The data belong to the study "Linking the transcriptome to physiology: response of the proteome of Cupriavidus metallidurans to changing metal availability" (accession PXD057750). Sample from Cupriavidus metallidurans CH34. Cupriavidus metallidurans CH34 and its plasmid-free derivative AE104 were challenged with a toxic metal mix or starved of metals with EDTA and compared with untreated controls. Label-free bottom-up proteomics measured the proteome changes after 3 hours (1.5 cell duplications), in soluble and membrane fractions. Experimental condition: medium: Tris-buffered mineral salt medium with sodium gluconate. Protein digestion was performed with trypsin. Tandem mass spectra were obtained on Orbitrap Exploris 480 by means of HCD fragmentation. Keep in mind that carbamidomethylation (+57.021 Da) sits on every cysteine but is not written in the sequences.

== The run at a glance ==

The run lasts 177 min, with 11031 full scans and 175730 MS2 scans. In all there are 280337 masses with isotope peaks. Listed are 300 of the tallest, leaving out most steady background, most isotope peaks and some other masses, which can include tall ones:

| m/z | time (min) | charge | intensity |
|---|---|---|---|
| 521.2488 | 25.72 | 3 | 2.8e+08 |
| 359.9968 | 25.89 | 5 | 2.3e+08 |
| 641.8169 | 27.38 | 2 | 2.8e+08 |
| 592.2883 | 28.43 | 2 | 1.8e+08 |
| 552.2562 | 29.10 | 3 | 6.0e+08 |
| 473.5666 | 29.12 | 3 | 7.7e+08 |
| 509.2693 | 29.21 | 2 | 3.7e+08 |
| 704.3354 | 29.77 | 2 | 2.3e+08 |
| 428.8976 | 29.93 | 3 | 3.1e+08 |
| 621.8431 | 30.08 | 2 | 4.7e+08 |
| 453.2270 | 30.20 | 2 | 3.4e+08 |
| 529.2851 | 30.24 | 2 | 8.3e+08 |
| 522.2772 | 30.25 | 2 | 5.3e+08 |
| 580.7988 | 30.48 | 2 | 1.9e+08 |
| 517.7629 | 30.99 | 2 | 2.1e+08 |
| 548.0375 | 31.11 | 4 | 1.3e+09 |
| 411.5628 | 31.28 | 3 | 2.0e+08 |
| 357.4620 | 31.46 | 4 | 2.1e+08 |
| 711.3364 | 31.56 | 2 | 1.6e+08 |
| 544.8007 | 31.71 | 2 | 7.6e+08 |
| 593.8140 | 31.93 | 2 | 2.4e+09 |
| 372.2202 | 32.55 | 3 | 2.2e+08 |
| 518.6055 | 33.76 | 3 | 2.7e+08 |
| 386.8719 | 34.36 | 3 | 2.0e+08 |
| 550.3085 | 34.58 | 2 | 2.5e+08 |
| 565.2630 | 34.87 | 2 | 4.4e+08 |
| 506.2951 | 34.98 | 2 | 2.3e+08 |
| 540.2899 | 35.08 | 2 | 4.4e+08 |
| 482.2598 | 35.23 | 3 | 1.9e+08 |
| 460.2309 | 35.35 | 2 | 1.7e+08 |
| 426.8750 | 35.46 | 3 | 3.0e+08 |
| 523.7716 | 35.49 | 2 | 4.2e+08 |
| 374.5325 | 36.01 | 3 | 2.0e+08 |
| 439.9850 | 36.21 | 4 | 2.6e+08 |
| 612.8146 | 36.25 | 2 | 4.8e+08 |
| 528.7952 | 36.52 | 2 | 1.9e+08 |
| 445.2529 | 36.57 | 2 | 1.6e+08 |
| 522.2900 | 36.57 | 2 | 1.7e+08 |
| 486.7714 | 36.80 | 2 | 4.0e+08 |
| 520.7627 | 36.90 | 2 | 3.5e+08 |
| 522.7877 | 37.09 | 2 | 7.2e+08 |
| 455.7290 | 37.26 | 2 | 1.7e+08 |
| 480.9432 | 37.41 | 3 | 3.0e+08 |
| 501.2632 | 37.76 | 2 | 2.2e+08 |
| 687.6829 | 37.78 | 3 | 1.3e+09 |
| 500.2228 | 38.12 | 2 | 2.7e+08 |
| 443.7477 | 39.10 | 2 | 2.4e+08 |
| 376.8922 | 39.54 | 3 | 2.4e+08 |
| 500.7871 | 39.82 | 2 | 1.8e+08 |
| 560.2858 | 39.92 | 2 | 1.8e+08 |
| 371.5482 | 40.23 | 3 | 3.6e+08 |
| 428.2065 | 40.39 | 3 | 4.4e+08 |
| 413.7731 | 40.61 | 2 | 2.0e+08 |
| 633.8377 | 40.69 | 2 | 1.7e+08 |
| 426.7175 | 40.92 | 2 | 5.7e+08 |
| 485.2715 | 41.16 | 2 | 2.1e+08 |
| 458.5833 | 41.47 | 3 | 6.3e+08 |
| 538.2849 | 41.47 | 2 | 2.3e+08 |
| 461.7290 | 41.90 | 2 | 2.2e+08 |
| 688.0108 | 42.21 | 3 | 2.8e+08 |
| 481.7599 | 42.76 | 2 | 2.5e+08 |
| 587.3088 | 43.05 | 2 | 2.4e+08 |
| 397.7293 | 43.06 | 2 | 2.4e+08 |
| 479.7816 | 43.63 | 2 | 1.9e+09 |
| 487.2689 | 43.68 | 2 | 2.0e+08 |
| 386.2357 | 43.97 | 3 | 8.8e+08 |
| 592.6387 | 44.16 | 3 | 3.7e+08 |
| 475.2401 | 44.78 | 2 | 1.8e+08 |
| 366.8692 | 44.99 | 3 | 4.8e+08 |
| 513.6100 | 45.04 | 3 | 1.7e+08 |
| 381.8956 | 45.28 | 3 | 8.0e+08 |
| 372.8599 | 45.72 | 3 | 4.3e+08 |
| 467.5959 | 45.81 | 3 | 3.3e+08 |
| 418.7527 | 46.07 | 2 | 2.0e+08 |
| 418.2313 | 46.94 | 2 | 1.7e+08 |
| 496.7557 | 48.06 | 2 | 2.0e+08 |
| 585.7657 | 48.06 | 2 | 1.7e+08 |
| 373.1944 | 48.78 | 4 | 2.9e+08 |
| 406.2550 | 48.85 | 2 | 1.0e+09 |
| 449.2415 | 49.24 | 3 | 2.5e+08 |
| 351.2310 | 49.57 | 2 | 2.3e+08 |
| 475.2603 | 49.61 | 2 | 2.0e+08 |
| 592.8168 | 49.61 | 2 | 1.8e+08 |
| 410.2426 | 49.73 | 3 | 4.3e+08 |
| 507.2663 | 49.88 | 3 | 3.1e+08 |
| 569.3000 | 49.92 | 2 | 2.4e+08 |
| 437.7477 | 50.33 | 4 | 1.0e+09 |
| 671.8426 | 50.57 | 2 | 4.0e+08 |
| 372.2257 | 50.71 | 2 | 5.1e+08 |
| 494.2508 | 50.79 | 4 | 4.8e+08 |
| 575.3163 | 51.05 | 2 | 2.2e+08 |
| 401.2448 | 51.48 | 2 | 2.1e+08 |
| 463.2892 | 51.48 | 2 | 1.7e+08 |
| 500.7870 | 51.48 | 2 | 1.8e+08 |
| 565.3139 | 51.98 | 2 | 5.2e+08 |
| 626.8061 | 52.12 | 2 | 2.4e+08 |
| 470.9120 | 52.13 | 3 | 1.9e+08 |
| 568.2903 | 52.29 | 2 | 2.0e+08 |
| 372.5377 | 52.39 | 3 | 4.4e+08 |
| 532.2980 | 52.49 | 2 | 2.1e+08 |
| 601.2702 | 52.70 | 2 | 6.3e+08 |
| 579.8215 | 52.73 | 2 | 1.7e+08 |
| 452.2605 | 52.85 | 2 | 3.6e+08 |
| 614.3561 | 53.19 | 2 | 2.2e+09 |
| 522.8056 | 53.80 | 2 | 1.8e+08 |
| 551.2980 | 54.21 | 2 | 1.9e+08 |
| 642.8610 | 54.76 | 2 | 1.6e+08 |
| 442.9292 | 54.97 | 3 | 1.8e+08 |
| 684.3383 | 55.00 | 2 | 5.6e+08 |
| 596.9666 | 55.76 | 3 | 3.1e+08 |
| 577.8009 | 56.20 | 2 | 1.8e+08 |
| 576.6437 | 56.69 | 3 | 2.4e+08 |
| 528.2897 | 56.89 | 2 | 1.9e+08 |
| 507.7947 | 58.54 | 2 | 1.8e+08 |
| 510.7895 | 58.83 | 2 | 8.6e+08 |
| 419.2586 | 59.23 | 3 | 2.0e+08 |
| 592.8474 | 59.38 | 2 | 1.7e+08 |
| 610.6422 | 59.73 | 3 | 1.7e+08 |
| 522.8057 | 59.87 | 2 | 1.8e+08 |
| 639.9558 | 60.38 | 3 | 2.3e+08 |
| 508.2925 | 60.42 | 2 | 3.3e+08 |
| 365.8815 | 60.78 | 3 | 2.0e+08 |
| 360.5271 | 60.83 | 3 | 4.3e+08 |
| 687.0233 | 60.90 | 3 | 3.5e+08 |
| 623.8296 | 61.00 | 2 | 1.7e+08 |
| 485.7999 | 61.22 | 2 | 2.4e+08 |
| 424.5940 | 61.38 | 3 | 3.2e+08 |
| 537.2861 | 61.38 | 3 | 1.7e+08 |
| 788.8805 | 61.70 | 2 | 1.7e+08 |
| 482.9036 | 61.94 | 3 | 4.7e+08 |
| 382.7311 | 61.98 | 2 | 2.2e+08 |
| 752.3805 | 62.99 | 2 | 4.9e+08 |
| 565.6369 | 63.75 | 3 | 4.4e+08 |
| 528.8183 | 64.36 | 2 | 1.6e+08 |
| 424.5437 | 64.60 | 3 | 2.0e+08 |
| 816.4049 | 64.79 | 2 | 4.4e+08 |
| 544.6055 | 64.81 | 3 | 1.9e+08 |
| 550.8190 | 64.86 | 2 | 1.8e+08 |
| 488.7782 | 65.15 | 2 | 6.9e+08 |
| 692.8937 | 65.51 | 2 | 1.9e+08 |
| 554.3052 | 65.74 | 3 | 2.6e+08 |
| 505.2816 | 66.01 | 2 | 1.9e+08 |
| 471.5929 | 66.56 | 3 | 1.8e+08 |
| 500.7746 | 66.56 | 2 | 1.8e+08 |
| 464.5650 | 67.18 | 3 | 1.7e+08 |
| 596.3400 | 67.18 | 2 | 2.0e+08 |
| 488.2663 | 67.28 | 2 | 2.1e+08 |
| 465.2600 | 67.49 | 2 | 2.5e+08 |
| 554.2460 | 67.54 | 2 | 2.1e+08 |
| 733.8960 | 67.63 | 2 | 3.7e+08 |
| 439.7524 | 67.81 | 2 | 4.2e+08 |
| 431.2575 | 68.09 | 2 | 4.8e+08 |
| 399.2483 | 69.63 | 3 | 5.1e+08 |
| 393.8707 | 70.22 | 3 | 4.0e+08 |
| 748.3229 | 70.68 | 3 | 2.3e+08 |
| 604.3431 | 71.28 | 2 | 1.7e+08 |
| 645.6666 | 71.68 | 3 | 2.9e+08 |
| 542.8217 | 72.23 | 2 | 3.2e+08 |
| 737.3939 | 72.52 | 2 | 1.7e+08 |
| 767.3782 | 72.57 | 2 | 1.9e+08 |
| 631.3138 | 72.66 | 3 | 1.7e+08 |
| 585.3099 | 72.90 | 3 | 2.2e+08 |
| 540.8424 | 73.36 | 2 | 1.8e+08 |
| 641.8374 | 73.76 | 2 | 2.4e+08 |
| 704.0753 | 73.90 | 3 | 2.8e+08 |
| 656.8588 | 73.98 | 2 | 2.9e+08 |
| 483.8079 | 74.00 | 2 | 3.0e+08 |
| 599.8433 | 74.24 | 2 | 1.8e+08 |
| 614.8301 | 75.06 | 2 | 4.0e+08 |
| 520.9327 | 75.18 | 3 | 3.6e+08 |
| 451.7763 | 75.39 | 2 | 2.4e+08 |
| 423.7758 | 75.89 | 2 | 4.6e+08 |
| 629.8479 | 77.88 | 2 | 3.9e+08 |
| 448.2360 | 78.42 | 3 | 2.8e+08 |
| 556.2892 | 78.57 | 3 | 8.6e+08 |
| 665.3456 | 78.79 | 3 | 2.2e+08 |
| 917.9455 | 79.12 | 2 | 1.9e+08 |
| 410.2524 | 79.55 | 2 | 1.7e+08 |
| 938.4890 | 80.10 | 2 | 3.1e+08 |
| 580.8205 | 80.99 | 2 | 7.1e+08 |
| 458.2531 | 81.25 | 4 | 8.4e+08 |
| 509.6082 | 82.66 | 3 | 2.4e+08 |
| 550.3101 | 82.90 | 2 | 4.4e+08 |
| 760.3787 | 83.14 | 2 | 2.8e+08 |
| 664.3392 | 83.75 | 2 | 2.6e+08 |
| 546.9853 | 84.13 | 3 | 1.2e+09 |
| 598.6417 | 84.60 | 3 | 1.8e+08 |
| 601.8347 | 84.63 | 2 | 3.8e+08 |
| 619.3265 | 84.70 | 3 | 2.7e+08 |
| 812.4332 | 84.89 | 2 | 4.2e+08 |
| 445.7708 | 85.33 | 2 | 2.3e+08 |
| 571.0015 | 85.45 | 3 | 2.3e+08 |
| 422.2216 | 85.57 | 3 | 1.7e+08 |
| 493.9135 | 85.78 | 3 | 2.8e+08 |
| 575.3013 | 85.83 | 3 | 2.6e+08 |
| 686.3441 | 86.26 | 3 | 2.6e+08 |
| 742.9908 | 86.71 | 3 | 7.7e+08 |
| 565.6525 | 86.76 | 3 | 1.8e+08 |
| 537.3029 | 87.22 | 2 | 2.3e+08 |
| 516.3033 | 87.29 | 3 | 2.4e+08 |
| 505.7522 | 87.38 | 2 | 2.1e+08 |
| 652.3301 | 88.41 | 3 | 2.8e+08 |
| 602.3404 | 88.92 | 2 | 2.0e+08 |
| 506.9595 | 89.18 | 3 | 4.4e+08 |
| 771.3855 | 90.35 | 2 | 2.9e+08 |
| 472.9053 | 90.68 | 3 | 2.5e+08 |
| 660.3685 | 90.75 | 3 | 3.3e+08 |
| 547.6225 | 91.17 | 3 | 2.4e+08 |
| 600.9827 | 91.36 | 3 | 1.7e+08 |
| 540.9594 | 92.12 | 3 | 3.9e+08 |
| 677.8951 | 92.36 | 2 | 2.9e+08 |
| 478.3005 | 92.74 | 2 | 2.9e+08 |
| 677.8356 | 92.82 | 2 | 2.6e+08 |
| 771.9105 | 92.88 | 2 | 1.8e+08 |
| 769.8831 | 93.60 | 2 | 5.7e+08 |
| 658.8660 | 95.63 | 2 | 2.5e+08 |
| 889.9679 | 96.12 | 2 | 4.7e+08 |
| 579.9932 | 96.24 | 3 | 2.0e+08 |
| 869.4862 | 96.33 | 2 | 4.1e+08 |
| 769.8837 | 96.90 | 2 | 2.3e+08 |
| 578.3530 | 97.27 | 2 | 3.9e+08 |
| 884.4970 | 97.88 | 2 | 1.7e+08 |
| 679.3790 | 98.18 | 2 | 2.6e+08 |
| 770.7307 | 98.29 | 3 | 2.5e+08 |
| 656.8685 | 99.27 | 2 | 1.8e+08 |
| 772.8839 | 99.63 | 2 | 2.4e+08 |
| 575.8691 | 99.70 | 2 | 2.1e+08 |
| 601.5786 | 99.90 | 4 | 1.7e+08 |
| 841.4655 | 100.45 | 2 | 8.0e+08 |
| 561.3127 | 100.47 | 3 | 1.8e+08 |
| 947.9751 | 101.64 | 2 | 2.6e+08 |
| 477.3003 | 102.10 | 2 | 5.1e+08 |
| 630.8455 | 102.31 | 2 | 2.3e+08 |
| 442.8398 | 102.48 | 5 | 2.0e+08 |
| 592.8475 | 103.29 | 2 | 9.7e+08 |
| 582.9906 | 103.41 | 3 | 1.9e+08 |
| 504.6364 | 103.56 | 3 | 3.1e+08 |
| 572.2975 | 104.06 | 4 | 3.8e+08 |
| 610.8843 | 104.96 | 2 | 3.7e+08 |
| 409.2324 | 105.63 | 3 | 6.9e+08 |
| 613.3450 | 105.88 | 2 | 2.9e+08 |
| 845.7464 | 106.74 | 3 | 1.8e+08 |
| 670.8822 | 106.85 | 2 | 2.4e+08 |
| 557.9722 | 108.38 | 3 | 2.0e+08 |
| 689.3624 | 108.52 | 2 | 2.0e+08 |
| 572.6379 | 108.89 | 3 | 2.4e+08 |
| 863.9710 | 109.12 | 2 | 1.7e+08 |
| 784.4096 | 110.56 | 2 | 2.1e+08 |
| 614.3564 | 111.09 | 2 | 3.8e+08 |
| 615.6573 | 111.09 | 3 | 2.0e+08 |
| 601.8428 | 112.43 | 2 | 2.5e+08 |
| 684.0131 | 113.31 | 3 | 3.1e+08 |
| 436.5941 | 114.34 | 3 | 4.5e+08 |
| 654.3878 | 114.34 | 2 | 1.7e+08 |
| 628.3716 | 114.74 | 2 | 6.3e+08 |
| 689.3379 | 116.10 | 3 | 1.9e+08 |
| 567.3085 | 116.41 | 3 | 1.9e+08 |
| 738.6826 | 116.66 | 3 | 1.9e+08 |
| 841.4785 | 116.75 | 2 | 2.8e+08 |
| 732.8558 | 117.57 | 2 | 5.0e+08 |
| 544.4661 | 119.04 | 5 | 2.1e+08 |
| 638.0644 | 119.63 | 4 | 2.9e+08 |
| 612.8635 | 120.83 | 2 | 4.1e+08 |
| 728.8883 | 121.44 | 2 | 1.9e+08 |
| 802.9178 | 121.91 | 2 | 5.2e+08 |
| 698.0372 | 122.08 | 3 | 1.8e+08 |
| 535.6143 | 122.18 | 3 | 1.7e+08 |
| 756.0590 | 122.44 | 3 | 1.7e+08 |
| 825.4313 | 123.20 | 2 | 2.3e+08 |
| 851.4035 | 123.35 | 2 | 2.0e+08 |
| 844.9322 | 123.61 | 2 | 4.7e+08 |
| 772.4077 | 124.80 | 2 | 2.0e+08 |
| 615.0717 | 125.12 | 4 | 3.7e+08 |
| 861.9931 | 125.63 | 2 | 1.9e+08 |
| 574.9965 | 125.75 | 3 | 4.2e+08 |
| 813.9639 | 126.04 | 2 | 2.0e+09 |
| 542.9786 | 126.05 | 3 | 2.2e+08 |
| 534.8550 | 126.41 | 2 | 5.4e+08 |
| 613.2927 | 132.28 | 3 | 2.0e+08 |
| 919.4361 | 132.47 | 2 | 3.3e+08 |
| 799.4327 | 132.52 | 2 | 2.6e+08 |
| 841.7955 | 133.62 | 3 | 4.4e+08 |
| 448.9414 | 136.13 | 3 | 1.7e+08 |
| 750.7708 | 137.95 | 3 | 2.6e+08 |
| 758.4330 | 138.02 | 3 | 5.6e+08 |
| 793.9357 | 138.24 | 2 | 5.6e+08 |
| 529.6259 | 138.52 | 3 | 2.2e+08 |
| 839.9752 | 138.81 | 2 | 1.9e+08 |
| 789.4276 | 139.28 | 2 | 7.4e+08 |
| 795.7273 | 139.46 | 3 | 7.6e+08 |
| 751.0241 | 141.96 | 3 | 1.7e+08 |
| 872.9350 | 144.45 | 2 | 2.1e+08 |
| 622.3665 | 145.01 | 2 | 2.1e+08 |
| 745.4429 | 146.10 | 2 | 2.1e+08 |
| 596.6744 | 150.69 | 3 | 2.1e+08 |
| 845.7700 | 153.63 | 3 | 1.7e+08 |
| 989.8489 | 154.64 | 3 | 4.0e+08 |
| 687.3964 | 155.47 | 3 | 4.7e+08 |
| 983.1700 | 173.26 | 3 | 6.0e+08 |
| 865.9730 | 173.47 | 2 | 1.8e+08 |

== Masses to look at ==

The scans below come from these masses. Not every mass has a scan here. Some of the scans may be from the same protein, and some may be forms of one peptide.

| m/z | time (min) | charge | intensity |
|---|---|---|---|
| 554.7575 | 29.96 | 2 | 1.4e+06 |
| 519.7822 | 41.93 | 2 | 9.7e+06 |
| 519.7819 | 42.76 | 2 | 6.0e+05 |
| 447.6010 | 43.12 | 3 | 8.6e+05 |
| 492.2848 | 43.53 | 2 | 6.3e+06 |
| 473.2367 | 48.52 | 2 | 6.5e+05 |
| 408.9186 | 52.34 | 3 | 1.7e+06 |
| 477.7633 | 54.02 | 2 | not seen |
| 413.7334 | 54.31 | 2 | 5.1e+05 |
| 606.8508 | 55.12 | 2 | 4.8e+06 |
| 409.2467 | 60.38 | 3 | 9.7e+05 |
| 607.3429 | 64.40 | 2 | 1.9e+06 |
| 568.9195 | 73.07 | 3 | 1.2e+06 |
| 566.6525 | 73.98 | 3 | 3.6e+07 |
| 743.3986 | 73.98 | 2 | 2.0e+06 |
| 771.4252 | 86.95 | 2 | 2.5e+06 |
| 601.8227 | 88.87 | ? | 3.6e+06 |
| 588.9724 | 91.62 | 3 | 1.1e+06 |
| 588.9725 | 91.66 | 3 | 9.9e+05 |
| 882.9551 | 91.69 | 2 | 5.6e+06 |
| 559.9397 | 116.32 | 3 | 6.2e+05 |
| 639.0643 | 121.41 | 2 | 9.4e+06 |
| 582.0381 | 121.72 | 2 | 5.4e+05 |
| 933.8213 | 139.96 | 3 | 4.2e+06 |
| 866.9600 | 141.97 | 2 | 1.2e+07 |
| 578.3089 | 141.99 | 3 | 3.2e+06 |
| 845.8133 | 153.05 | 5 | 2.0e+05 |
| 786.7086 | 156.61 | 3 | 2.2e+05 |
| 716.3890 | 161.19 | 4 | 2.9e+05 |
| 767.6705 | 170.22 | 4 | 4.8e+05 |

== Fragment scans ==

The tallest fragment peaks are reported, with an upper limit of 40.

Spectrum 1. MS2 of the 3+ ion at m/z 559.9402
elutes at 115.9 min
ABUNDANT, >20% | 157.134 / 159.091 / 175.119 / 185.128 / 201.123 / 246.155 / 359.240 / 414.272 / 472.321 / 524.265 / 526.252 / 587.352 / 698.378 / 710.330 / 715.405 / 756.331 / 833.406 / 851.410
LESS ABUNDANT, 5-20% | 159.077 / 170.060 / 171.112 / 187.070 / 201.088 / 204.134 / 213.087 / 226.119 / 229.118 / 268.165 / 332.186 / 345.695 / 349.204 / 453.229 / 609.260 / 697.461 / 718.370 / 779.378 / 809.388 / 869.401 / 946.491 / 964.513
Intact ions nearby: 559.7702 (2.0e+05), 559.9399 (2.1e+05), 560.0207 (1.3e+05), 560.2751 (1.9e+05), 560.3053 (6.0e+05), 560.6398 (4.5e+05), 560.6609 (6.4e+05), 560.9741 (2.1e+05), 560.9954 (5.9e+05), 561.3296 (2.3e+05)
Assigned peaks: 175.119: y1, 453.229: y3, 524.265: y4, 710.330: y6, 809.388: y7, 187.070: b2, 609.260: b6, 756.331: b7, 869.401: b8, 851.410: b8-H2O, 159.077: a2
Interpretation: DADVHAFLVGEAFMR, probability 99%

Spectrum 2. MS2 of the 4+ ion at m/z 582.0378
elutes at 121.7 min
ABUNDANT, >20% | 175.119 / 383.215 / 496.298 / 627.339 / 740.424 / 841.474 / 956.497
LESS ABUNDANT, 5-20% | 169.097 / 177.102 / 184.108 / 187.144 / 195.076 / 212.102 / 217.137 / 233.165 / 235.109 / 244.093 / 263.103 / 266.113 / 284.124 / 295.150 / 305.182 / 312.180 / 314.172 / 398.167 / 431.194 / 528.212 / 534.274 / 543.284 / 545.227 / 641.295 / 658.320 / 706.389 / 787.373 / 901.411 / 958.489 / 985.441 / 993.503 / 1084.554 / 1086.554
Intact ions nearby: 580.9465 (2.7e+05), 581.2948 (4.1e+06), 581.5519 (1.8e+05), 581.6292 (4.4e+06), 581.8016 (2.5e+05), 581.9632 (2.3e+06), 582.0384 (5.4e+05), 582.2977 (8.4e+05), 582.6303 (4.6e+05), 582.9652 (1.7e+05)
Assigned peaks: no ion series assigned
Interpretation: unidentified
A peptide near this m/z would explain some peaks: NPADFLQDTIMLAHR (3+, m/z 581.29): 175.119: y1, 212.102: b2, 312.180: y2, 383.215: y3, 398.167: b4, 496.298: y4, 627.339: y5, 658.320: b6, 740.424: y6, 841.474: y7, 901.411: b8, 956.497: y8, 1084.554: y9

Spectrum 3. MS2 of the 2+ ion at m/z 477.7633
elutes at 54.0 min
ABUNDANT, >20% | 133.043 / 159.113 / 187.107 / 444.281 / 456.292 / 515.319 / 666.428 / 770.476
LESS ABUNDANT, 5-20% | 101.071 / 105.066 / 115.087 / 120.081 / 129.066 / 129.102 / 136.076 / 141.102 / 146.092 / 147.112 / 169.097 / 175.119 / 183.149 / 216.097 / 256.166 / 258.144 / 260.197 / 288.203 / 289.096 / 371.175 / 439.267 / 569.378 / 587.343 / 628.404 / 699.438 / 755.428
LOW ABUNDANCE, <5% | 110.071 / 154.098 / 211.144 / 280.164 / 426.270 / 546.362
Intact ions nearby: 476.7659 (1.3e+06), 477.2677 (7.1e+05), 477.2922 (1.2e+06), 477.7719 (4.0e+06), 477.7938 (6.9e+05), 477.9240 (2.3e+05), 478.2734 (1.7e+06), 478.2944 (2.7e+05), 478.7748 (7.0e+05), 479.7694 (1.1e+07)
Assigned peaks: 175.119: y1, 288.203: y2, 456.292: y4, 569.378: y5, 666.428: y6, 129.066: b2, 289.096: b3, 439.267: y4-NH3, 101.071: a2, 371.175: int(CPL), 133.043: Imm-C(cam)
Interpretation: GACPLPALR, probability 99%

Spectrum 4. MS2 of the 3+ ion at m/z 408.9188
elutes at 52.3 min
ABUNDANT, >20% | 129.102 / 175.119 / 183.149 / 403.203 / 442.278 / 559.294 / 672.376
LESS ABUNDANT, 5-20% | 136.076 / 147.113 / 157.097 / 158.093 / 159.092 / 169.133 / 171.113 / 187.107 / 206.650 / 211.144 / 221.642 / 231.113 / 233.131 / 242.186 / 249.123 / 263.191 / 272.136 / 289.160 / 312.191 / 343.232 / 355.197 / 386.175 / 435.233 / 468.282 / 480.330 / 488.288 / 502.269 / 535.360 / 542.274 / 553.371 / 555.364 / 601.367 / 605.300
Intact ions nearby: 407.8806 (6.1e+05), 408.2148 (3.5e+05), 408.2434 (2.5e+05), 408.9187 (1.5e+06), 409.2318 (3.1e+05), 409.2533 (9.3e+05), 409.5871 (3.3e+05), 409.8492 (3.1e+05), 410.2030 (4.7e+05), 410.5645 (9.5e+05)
Assigned peaks: 175.119: y1, 289.160: y2, 403.203: y3, 502.269: y4, 559.294: y5, 672.376: y6, 242.186: b2, 343.232: b3, 553.371: b5, 158.093: y1-NH3, 272.136: y2-NH3, 386.175: y3-NH3, 542.274: y5-NH3, 535.360: b5-H2O, 129.102: int(GV-CO), 157.097: int(GV), 171.113: int(LG), 183.149: int(PL-CO), 211.144: int(PL), 312.191: int(TPL)
Interpretation: LKTPLLGVNNR, probability 98%

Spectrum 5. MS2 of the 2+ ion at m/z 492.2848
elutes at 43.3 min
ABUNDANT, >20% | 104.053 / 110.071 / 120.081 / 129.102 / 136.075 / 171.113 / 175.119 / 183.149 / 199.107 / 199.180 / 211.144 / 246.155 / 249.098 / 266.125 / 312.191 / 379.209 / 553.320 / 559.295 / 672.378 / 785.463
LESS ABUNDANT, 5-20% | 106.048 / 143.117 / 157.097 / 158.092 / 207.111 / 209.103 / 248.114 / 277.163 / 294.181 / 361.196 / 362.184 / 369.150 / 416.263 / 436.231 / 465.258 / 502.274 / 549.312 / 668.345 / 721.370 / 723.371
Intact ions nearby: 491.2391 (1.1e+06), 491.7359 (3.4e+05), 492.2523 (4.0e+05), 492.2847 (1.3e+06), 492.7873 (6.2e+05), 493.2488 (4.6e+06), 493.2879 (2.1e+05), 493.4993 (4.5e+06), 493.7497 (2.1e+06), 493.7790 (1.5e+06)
Compared with scan 4, the neutral mass is about 241.18 Da lighter. Recurring here: scan 4's y1, y4, y5 and y6. Moved by the same mass: scan 4's b5 to 312.191 (b3 here).
Assigned peaks: 175.119: y1, 502.274: y4, 559.295: y5, 672.378: y6, 785.463: y7, 199.107: b2, 312.191: b3, 158.092: y1-NH3, 294.181: b3-H2O, 171.113: a2
Interpretation: TPLLGVNNR, probability 99%

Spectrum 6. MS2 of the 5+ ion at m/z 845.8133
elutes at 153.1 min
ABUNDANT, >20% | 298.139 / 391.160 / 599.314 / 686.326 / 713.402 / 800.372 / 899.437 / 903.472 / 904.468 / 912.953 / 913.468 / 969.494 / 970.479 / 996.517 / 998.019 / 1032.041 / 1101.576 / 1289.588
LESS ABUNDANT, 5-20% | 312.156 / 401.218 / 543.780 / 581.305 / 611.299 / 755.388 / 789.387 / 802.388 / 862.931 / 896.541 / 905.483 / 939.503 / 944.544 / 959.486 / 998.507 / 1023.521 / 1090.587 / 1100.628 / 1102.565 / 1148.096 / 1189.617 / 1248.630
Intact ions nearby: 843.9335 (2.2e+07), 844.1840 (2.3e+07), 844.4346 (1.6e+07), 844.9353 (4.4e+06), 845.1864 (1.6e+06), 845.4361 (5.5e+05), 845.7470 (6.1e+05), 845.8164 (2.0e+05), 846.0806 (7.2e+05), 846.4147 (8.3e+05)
Assigned peaks: 1101.576: y9, 755.388: y12²⁺, 912.953: y15²⁺, 969.494: y16²⁺, 391.160: b3
Interpretation: ENFVPEAIAESYAAHGAACLSVLTDVNFFQGHAEYLKR, probability 60%; another sequence or form, probability 40%
Probable second peptide in the scan: AAPDGYTIGISTVSTMAVNPACNPK (3+, m/z 845.74): 686.326: y6, 800.372: y7, 899.437: y8, 959.486: b10, 970.479: y9, 1289.588: y12

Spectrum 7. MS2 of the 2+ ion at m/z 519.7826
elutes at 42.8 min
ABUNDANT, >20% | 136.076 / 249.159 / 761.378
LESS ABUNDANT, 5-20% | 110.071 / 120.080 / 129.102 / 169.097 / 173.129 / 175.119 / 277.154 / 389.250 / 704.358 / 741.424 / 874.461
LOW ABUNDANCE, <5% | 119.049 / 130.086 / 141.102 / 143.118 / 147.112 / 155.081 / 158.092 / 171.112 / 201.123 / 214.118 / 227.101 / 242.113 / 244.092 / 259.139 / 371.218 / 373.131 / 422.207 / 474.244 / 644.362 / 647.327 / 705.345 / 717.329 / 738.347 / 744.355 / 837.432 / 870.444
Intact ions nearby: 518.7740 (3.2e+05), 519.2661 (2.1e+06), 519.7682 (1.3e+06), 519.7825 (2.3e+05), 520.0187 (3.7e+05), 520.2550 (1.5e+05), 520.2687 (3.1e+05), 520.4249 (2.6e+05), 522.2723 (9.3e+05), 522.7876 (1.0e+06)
Assigned peaks: 175.119: y1, 741.424: y7, 371.218: y7²⁺, 169.097: b2, 158.092: y1-NH3, 141.102: a2
Interpretation: APEPGVELAR, probability 90%
Probable second peptide in the scan: YLGGEELTR (2+, m/z 519.27): 277.154: b2, 389.250: y3, 704.358: y6, 761.378: y7, 874.461: y8

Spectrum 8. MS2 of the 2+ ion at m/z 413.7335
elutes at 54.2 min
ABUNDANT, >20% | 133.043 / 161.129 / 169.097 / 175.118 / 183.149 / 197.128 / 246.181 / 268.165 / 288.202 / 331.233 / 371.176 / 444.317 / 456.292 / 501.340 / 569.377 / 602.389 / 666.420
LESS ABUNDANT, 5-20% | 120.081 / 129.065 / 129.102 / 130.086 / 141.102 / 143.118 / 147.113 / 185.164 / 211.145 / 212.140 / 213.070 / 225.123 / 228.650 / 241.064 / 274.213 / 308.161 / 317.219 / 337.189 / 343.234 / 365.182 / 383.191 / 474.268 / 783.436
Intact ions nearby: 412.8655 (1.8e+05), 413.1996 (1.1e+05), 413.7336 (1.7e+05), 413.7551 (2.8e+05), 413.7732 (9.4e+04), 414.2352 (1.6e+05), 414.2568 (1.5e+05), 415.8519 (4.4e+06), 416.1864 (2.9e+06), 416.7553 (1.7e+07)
Relative to scan 3, this peptide measures about 128.06 Da lighter. Shared peaks include scan 3's y1, y2, y4, y5 and y6.
Assigned peaks: 175.118: y1, 288.202: y2, 456.292: y4, 228.650: y4²⁺, 569.377: y5, 666.420: y6, 371.176: b3, 133.043: a1
Interpretation: CPLPALR, probability 95%

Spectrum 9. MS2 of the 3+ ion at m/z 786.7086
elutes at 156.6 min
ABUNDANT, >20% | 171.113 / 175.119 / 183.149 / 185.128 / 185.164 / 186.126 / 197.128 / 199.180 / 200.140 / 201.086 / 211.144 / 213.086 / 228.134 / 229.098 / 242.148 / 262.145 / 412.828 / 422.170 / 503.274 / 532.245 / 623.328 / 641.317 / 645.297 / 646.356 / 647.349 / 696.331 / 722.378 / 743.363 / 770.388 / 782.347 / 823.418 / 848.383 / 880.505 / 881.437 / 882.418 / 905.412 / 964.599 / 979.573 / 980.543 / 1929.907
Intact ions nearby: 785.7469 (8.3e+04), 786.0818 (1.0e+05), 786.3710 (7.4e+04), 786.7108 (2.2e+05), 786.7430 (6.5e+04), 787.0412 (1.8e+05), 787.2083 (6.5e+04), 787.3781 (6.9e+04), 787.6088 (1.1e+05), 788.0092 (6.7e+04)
Assigned peaks: no ion series assigned
Interpretation: unassigned

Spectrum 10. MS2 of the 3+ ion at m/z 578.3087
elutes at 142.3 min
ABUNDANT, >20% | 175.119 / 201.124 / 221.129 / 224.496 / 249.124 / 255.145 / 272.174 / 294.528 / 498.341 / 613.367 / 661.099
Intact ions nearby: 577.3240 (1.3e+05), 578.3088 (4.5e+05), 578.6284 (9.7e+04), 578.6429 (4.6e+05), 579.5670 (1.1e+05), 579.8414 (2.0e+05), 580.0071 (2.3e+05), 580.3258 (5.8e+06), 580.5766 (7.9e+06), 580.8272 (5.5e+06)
Assigned peaks: 175.119: y1, 272.174: y2, 498.341: y4, 613.367: y5, 249.124: b2, 255.145: y2-NH3, 221.129: a2, 201.124: int(SL)
Interpretation: TFEVSLDNTLDLLPR, probability 90%

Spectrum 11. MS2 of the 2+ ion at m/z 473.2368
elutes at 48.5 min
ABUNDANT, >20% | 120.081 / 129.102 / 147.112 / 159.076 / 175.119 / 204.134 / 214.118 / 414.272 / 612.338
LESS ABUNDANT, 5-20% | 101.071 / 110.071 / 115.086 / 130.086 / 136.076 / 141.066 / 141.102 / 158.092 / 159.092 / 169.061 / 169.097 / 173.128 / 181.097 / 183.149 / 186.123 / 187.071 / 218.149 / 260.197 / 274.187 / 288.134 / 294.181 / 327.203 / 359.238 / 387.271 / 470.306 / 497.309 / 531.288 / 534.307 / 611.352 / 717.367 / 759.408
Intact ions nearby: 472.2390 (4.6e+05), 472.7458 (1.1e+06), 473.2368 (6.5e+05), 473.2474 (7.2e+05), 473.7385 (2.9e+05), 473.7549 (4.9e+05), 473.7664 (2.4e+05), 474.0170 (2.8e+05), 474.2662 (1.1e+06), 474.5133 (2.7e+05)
Assigned peaks: 147.112: y1, 218.149: y2, 717.367: y7, 129.102: y1-H2O, 130.086: y1-NH3
Interpretation: DIEANNAAK, probability 60%; another sequence or form, probability 40%

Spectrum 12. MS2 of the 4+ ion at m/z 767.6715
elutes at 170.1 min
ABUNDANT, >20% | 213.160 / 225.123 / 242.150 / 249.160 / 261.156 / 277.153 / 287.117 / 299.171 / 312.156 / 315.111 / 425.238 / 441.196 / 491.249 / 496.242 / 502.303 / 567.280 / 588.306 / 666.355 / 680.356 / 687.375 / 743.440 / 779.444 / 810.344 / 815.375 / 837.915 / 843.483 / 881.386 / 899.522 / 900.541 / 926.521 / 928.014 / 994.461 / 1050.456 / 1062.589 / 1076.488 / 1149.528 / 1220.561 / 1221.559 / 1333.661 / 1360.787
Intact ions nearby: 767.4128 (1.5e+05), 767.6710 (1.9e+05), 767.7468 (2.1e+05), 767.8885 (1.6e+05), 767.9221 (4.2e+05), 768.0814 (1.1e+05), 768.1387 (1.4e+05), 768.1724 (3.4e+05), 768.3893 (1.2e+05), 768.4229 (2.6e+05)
Assigned peaks: 261.156: y2, 502.303: y4, 743.440: y6, 1062.589: y9, 928.014: y17²⁺, 213.160: b2, 899.522: b8, 312.156: int(PVD), 315.111: int(PGC), 425.238: int(PVDI), 491.249: int(VDIY), 496.242: int(PPTAE), 567.280: int(PPTAEA), 588.306: int(PVDIY), 687.375: int(PVDIYV)
Interpretation: IVPVDIYVPGCPPTAEALIYGVIQLQNK, probability 90%

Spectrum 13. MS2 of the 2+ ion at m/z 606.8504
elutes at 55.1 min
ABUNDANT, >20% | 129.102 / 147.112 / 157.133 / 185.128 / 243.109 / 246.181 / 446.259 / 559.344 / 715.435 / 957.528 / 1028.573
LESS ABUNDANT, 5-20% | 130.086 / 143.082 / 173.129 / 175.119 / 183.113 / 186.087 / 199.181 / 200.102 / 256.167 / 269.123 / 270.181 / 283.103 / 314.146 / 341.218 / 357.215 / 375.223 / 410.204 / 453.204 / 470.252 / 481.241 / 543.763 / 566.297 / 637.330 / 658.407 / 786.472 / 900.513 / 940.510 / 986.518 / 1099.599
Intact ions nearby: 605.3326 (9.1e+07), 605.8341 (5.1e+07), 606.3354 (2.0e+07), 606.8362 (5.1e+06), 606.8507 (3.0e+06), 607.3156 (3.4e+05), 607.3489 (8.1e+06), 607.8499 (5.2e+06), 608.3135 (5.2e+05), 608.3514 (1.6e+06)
Assigned peaks: 147.112: y1, 246.181: y2, 375.223: y3, 446.259: y4, 559.344: y5, 658.407: y6, 715.435: y7, 786.472: y8, 900.513: y9, 957.528: y10, 1028.573: y11, 1099.599: y12, 185.128: b2, 256.167: b3, 129.102: y1-H2O, 130.086: y1-NH3, 357.215: y3-H2O, 940.510: y10-NH3, 410.204: b5-NH3, 481.241: b6-NH3, 637.330: b8-NH3, 157.133: a2, 143.082: int(AA), 186.087: int(NA), 200.102: int(AAG), 243.109: int(AGN), 270.181: int(GVI), 314.146: int(AAGN), 341.218: int(AGVI)
Interpretation: IAAGNAGVIAEVK, probability 99%

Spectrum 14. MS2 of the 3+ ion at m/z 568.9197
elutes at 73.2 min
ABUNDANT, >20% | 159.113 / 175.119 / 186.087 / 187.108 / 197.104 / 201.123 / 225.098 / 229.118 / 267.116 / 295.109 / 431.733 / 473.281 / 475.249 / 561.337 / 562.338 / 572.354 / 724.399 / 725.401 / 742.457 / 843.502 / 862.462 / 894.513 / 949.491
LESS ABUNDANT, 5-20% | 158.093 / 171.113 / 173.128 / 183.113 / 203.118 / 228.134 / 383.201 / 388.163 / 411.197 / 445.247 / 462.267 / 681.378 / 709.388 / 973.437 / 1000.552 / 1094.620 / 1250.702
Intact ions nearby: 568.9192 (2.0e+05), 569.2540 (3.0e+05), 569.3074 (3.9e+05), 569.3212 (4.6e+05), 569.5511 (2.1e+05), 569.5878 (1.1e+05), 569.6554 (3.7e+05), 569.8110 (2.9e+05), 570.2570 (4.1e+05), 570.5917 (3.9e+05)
Assigned peaks: 175.119: y1, 445.247: y5, 973.437: y9, 171.113: b2, 158.093: y1-NH3
Interpretation: GLACCAVEMMHAGAAR, probability 60%; another sequence or form, probability 40%

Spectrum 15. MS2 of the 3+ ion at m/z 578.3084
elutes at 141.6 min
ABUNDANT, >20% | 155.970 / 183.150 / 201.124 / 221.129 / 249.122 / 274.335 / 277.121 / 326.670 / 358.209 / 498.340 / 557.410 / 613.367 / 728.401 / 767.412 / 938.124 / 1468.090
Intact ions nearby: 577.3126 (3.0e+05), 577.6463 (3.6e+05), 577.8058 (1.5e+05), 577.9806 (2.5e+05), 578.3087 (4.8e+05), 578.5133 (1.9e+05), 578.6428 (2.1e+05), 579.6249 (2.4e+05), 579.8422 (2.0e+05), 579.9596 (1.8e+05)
The same precursor as scan 10. Shared peaks include scan 10's b2, y4 and y5.
Assigned peaks: 498.340: y4, 613.367: y5, 249.122: b2, 221.129: a2
Interpretation: TFEVSLDNTLDLLPR, probability 60%; another sequence or form, probability 40%

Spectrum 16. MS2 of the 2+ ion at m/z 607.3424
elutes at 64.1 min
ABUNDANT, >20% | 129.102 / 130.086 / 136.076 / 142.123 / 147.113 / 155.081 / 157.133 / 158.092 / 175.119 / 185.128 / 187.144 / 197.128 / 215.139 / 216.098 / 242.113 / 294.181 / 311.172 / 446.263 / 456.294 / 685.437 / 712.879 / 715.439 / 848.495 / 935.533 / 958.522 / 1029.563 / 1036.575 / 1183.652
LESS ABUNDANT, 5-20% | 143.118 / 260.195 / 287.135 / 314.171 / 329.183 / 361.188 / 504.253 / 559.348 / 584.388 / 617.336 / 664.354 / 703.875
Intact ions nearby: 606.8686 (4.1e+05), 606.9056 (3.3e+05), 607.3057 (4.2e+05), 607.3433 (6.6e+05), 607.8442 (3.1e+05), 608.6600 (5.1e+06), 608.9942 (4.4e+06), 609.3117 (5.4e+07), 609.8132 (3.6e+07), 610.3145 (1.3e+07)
Relative to scan 13, this peptide measures about 0.98 Da heavier. The peaks in common include scan 13's b2, y1, y4, y5 and y7. Shifted by that mass: that scan's y10 to 958.522, y11 to 1029.563.
Assigned peaks: 147.113: y1, 446.263: y4, 559.348: y5, 715.439: y7, 958.522: y10, 1029.563: y11, 185.128: b2, 129.102: y1-H2O, 130.086: y1-NH3, 157.133: a2, 314.171: int(IAE)
Interpretation: IAAGN(deam)AGVIAEVK, probability 90%

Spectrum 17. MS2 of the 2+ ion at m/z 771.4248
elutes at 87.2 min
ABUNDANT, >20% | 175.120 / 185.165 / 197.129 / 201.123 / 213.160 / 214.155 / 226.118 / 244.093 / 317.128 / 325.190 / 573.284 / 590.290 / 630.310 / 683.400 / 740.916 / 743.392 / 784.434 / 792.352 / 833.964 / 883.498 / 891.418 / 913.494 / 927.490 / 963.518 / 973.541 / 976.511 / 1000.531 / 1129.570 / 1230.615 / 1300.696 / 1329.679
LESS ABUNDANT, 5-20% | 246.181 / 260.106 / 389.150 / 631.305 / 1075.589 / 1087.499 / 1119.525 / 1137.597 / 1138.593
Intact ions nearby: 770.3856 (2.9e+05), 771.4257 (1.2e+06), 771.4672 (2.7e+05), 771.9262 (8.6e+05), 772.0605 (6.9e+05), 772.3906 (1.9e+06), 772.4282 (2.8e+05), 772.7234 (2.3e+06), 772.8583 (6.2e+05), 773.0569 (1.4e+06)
Assigned peaks: 246.181: y2, 573.284: y5, 630.310: y6, 743.392: y7, 913.494: y9, 1000.531: y10, 1129.570: y11, 1230.615: y12, 1329.679: y13, 213.160: b2, 185.165: a2
Interpretation: LVVTESGILGPDDVK, probability 99%
Probable second peptide in the scan: LSLQEQQQAGIDIVSDGEQTR (3+, m/z 772.39): 175.120: y1, 201.123: b2, 590.290: y5, 792.352: y7, 891.418: y8, 1119.525: y10

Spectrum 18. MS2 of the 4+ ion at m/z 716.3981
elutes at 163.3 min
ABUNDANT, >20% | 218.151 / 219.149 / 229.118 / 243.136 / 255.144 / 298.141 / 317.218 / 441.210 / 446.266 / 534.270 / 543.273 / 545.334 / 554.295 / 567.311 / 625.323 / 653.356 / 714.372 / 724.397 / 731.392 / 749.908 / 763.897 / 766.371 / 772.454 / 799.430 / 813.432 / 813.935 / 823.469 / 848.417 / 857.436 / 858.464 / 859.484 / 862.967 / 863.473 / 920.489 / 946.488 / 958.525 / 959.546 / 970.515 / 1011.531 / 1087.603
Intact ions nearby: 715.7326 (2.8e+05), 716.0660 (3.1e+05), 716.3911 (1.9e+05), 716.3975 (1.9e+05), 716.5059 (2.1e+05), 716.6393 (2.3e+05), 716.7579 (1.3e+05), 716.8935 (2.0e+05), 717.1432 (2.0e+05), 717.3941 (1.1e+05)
Assigned peaks: no ion series assigned
Interpretation: none found

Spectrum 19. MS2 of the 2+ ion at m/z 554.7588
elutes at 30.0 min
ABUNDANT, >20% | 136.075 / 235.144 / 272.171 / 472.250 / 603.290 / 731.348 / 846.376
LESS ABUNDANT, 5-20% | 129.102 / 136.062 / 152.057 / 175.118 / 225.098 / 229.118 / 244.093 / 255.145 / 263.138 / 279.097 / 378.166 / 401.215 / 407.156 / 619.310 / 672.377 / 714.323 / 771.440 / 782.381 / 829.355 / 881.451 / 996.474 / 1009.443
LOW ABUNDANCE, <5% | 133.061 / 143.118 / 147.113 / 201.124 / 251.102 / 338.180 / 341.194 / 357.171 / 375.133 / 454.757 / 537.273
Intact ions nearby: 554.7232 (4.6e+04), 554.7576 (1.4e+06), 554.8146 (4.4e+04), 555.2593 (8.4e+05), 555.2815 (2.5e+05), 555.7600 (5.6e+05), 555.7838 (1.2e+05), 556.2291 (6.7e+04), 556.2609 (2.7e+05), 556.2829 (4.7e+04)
Assigned peaks: 175.118: y1, 272.171: y2, 401.215: y3, 472.250: y4, 603.290: y5, 731.348: y6, 846.376: y7, 1009.443: y8, 263.138: b2, 378.166: b3, 255.145: y2-NH3, 714.323: y6-NH3, 357.171: y6-H2O²⁺, 829.355: y7-NH3, 235.144: a2, 244.093: int(DQ), 251.102: int(YD-CO), 279.097: int(YD), 375.133: int(DQM), 407.156: int(YDQ), 136.075: Imm-Y
Interpretation: VYDQMAEPR, probability 99%

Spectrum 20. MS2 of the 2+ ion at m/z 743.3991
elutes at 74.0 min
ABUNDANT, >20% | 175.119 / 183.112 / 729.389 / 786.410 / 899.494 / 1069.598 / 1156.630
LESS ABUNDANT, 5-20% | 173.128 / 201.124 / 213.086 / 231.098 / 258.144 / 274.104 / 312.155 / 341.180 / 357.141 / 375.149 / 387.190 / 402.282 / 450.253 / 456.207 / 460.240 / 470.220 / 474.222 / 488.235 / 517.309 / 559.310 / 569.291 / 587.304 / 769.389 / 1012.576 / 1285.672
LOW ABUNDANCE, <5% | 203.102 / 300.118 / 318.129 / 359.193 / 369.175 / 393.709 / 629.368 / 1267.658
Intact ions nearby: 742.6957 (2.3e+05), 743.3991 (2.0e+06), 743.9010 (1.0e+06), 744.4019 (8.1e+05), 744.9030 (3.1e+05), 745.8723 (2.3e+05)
Assigned peaks: 175.119: y1, 402.282: y3, 517.309: y4, 729.389: y6, 786.410: y7, 393.709: y7²⁺, 899.494: y8, 450.253: y8²⁺, 1012.576: y9, 1069.598: y10, 1156.630: y11, 1285.672: y12, 201.124: b2, 474.222: b5, 587.304: b6, 769.389: y7-NH3, 1267.658: y12-H2O, 183.112: b2-H2O, 312.155: b3-H2O, 456.207: b5-H2O, 569.291: b6-H2O, 173.128: a2, 559.310: a6, 203.102: int(TE-CO), 213.086: int(PD), 231.098: int(TE), 258.144: int(SGI), 274.104: int(ESG), 300.118: int(TES-H2O), 318.129: int(TES), 375.149: int(TESG), 387.190: int(ESGI)
Interpretation: VTESGILGPDDVKR, probability 99%

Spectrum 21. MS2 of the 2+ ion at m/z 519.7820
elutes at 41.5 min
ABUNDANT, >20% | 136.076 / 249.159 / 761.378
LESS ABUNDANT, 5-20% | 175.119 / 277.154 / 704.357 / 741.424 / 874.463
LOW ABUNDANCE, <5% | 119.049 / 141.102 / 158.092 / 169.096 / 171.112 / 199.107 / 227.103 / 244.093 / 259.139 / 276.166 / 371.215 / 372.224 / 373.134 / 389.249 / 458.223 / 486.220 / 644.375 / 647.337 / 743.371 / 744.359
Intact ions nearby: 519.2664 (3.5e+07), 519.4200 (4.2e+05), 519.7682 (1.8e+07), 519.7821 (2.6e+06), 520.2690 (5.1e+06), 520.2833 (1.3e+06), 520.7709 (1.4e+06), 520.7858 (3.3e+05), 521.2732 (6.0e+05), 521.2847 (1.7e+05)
The same precursor as scan 7. Recurring here: scan 7's b2, y1, y7 and y7²⁺.
Assigned peaks: 175.119: y1, 644.375: y6, 741.424: y7, 371.215: y7²⁺, 169.096: b2, 158.092: y1-NH3, 141.102: a2
Interpretation: APEPGVELAR, probability 90%
Probable second peptide in the scan: YLGGEELTR (2+, m/z 519.27): 276.166: y2, 277.154: b2, 389.249: y3, 647.337: y5, 704.357: y6, 761.378: y7, 874.463: y8

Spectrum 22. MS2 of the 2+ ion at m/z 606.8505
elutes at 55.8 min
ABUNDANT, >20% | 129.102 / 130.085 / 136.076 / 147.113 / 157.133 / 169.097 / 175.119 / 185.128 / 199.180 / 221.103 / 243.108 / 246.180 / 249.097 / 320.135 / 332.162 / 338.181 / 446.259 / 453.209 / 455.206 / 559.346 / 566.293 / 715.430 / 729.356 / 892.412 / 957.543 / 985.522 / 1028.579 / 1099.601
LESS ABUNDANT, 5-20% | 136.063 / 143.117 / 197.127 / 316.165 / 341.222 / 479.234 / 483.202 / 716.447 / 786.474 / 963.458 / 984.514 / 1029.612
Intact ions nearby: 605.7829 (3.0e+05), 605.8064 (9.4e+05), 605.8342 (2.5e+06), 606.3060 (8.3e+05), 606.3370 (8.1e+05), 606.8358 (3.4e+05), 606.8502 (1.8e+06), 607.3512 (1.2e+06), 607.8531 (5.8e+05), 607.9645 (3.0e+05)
Same precursor as scan 13. The peaks in common include that scan's y2, y4, y5, y7, y8, y10, y11 and y12.
Assigned peaks: 147.113: y1, 246.180: y2, 446.259: y4, 559.346: y5, 715.430: y7, 786.474: y8, 957.543: y10, 1028.579: y11, 1099.601: y12, 185.128: b2, 129.102: y1-H2O, 130.085: y1-NH3, 157.133: a2, 243.108: int(AGN)
Interpretation: IAAGNAGVIAEVK, probability 99%

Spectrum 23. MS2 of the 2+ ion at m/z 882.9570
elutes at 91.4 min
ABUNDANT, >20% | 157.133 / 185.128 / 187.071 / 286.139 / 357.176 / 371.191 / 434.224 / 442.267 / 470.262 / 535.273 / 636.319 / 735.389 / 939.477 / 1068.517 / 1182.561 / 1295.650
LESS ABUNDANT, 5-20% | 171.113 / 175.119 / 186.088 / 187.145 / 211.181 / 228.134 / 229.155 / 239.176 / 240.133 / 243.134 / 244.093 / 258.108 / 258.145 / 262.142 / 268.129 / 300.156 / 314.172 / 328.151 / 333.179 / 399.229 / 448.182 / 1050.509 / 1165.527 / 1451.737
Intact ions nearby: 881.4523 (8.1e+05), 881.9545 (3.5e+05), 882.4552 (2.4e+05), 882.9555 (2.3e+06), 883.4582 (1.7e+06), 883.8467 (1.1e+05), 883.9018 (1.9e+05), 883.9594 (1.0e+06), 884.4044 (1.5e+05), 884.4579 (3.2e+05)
Assigned peaks: 262.142: y2, 333.179: y3, 434.224: y4, 535.273: y5, 636.319: y6, 735.389: y7, 939.477: y9, 1068.517: y10, 1182.561: y11, 1295.650: y12, 1451.737: y14, 185.128: b2, 314.172: b3, 371.191: b4, 470.262: b5, 1050.509: y10-H2O, 1165.527: y11-NH3, 157.133: a2, 442.267: a5, 187.071: int(EG), 228.134: int(LN), 243.134: int(IE), 244.093: int(NE), 268.129: int(EGV-H2O), 286.139: int(EGV), 300.156: int(IEG), 357.176: int(LNE), 448.182: int(NEGF)
Interpretation: AIEGVLNEGFVTTTADK, probability 99%

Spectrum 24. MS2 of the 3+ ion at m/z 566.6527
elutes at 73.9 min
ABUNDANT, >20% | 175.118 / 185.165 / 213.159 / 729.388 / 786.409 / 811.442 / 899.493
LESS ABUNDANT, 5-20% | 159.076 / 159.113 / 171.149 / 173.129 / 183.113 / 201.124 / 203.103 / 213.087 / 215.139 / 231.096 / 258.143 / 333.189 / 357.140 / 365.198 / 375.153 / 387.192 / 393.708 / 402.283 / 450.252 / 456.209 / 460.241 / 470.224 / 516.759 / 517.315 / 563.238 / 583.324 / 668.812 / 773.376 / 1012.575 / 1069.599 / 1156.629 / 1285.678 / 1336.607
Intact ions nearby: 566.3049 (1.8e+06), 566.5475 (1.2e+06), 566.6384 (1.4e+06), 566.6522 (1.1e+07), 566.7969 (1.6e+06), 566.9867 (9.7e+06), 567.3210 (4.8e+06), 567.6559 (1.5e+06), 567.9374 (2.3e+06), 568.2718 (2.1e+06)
Relative to scan 17, the neutral mass is about 156.10 Da heavier. Recurring here: scan 17's b2. Moved by the same mass: scan 17's y2 to 402.283 (y3 here), y5 to 729.388 (y6 here), y6 to 786.409 (y7 here), y7 to 899.493 (y8 here), y9 to 1069.599 (y10 here).
Assigned peaks: 175.118: y1, 402.283: y3, 729.388: y6, 365.198: y6²⁺, 786.409: y7, 393.708: y7²⁺, 899.493: y8, 450.252: y8²⁺, 1012.575: y9, 1069.599: y10, 1156.629: y11, 1285.678: y12, 213.159: b2, 185.165: a2, 173.129: int(VT-CO), 183.113: int(VT-H2O), 201.124: int(VT), 203.103: int(TE-CO), 213.087: int(PD), 231.096: int(TE), 258.143: int(SGI), 375.153: int(TESG)
Interpretation: LVVTESGILGPDDVKR, probability 99%

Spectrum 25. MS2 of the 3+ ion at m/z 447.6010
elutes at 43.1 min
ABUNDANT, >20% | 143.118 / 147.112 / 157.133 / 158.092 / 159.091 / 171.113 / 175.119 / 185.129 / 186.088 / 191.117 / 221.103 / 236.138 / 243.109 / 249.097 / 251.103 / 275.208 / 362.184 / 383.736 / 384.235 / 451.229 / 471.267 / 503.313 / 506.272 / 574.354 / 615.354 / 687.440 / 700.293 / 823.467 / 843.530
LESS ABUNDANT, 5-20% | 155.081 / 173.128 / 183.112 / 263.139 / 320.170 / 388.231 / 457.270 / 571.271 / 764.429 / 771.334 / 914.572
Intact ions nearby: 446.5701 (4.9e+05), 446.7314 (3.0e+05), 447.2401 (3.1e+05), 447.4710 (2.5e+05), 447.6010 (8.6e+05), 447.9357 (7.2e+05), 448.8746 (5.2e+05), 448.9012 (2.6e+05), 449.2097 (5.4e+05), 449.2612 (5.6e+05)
Against scan 22, the neutral mass is about 128.09 Da heavier. Recurring here: that scan's b2 and y1. Moved by the same mass: scan 22's y4 to 574.354 (y5 here), y5 to 687.440 (y6 here), y7 to 843.530 (y8 here), y8 to 914.572 (y9 here).
Assigned peaks: 147.112: y1, 275.208: y2, 503.313: y4, 574.354: y5, 687.440: y6, 843.530: y8, 914.572: y9, 185.129: b2, 157.133: a2, 243.109: int(AGN)
Interpretation: IAAGNAGVIAEVKK, probability 99%

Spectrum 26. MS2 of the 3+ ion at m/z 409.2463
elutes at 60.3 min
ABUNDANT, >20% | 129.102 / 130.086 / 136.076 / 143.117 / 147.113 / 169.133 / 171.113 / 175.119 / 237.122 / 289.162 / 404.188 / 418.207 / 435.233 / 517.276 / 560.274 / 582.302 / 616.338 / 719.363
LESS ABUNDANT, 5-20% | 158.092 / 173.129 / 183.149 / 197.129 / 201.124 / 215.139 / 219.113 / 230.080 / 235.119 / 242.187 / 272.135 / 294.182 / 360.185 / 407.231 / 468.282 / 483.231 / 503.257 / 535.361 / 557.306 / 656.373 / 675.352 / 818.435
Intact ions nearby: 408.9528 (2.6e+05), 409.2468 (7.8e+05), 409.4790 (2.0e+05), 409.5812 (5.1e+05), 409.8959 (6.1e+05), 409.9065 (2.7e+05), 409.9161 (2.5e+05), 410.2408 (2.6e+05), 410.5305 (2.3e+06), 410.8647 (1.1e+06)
Compared with scan 4, the neutral mass is about 0.98 Da heavier. Shared peaks include that scan's b2, y1 and y2. Shifted by that mass: that scan's y3 to 404.188, y4 to 503.257, y5 to 560.274.
Assigned peaks: 175.119: y1, 289.162: y2, 404.188: y3, 503.257: y4, 560.274: y5, 242.187: b2, 158.092: y1-NH3, 272.135: y2-NH3, 535.361: b5-H2O
Interpretation: LKTPLLGVN(deam)NR, probability 98%

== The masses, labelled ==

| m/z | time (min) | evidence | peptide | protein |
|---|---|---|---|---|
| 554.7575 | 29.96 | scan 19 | VYDQMAEPR | nuoB |
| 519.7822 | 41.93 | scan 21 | APEPGVELAR | trpC |
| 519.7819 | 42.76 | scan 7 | APEPGVELAR | trpC |
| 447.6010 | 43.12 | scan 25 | IAAGNAGVIAEVKK | trpC |
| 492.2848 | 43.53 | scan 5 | TPLLGVNNR | trpC |
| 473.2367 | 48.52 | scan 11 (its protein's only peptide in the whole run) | DIEANNAAK (uncertain) | DNA recombination protein RmuC-like protein (Q1LKK4), if the peptide is right (rests on one peptide) |
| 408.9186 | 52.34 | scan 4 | LKTPLLGVNNR | trpC |
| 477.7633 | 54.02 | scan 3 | GACPLPALR | trpC |
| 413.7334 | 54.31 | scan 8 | CPLPALR | trpC |
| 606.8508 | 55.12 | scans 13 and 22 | IAAGNAGVIAEVK | trpC |
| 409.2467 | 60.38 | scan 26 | LKTPLLGVN(deam)NR | trpC |
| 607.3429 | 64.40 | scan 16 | IAAGN(deam)AGVIAEVK | trpC |
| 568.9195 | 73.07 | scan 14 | GLACCAVEMMHAGAAR (uncertain) | nuoB, if the peptide is right |
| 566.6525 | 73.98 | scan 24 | LVVTESGILGPDDVKR | trpC |
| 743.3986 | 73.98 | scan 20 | VTESGILGPDDVKR | trpC |
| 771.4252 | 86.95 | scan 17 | LVVTESGILGPDDVK | trpC |
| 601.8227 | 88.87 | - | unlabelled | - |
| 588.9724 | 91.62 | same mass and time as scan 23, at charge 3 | AIEGVLNEGFVTTTADK | nuoB |
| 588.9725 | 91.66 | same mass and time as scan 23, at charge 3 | AIEGVLNEGFVTTTADK | nuoB |
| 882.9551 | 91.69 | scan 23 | AIEGVLNEGFVTTTADK | nuoB |
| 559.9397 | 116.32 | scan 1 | DADVHAFLVGEAFMR | trpC |
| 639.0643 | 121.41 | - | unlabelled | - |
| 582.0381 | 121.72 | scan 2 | unlabelled | - |
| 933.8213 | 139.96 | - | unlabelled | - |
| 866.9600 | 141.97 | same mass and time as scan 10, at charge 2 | TFEVSLDNTLDLLPR | trpC |
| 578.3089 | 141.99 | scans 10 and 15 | TFEVSLDNTLDLLPR | trpC |
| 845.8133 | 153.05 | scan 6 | ENFVPEAIAESYAAHGAACLSVLTDVNFFQGHAEYLKR (uncertain) | trpC, if the peptide is right |
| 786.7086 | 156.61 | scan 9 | unlabelled | - |
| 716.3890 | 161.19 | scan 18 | unlabelled | - |
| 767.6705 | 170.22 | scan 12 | IVPVDIYVPGCPPTAEALIYGVIQLQNK | nuoB |

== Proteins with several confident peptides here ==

- Scans 1, 3, 4, 5, 7, 8, 10, 13, 16, 17, 20, 21, 22, 24, 25 and 26: 12 peptides of Indole-3-glycerol phosphate synthase (trpC, Q1LIH3). These scans cover residues 57-70, 120-128, 191-201, 205-219, 225-240 and 243-267 of its 270 residues. Scans 6 and 15 may belong here too.
- Scans 12, 19 and 23: 3 peptides of NADH-quinone oxidoreductase subunit B (nuoB, Q1LPW2). These scans cover residues 2-18, 86-94 and 122-149 of its 160 residues. Scan 14 may belong here too.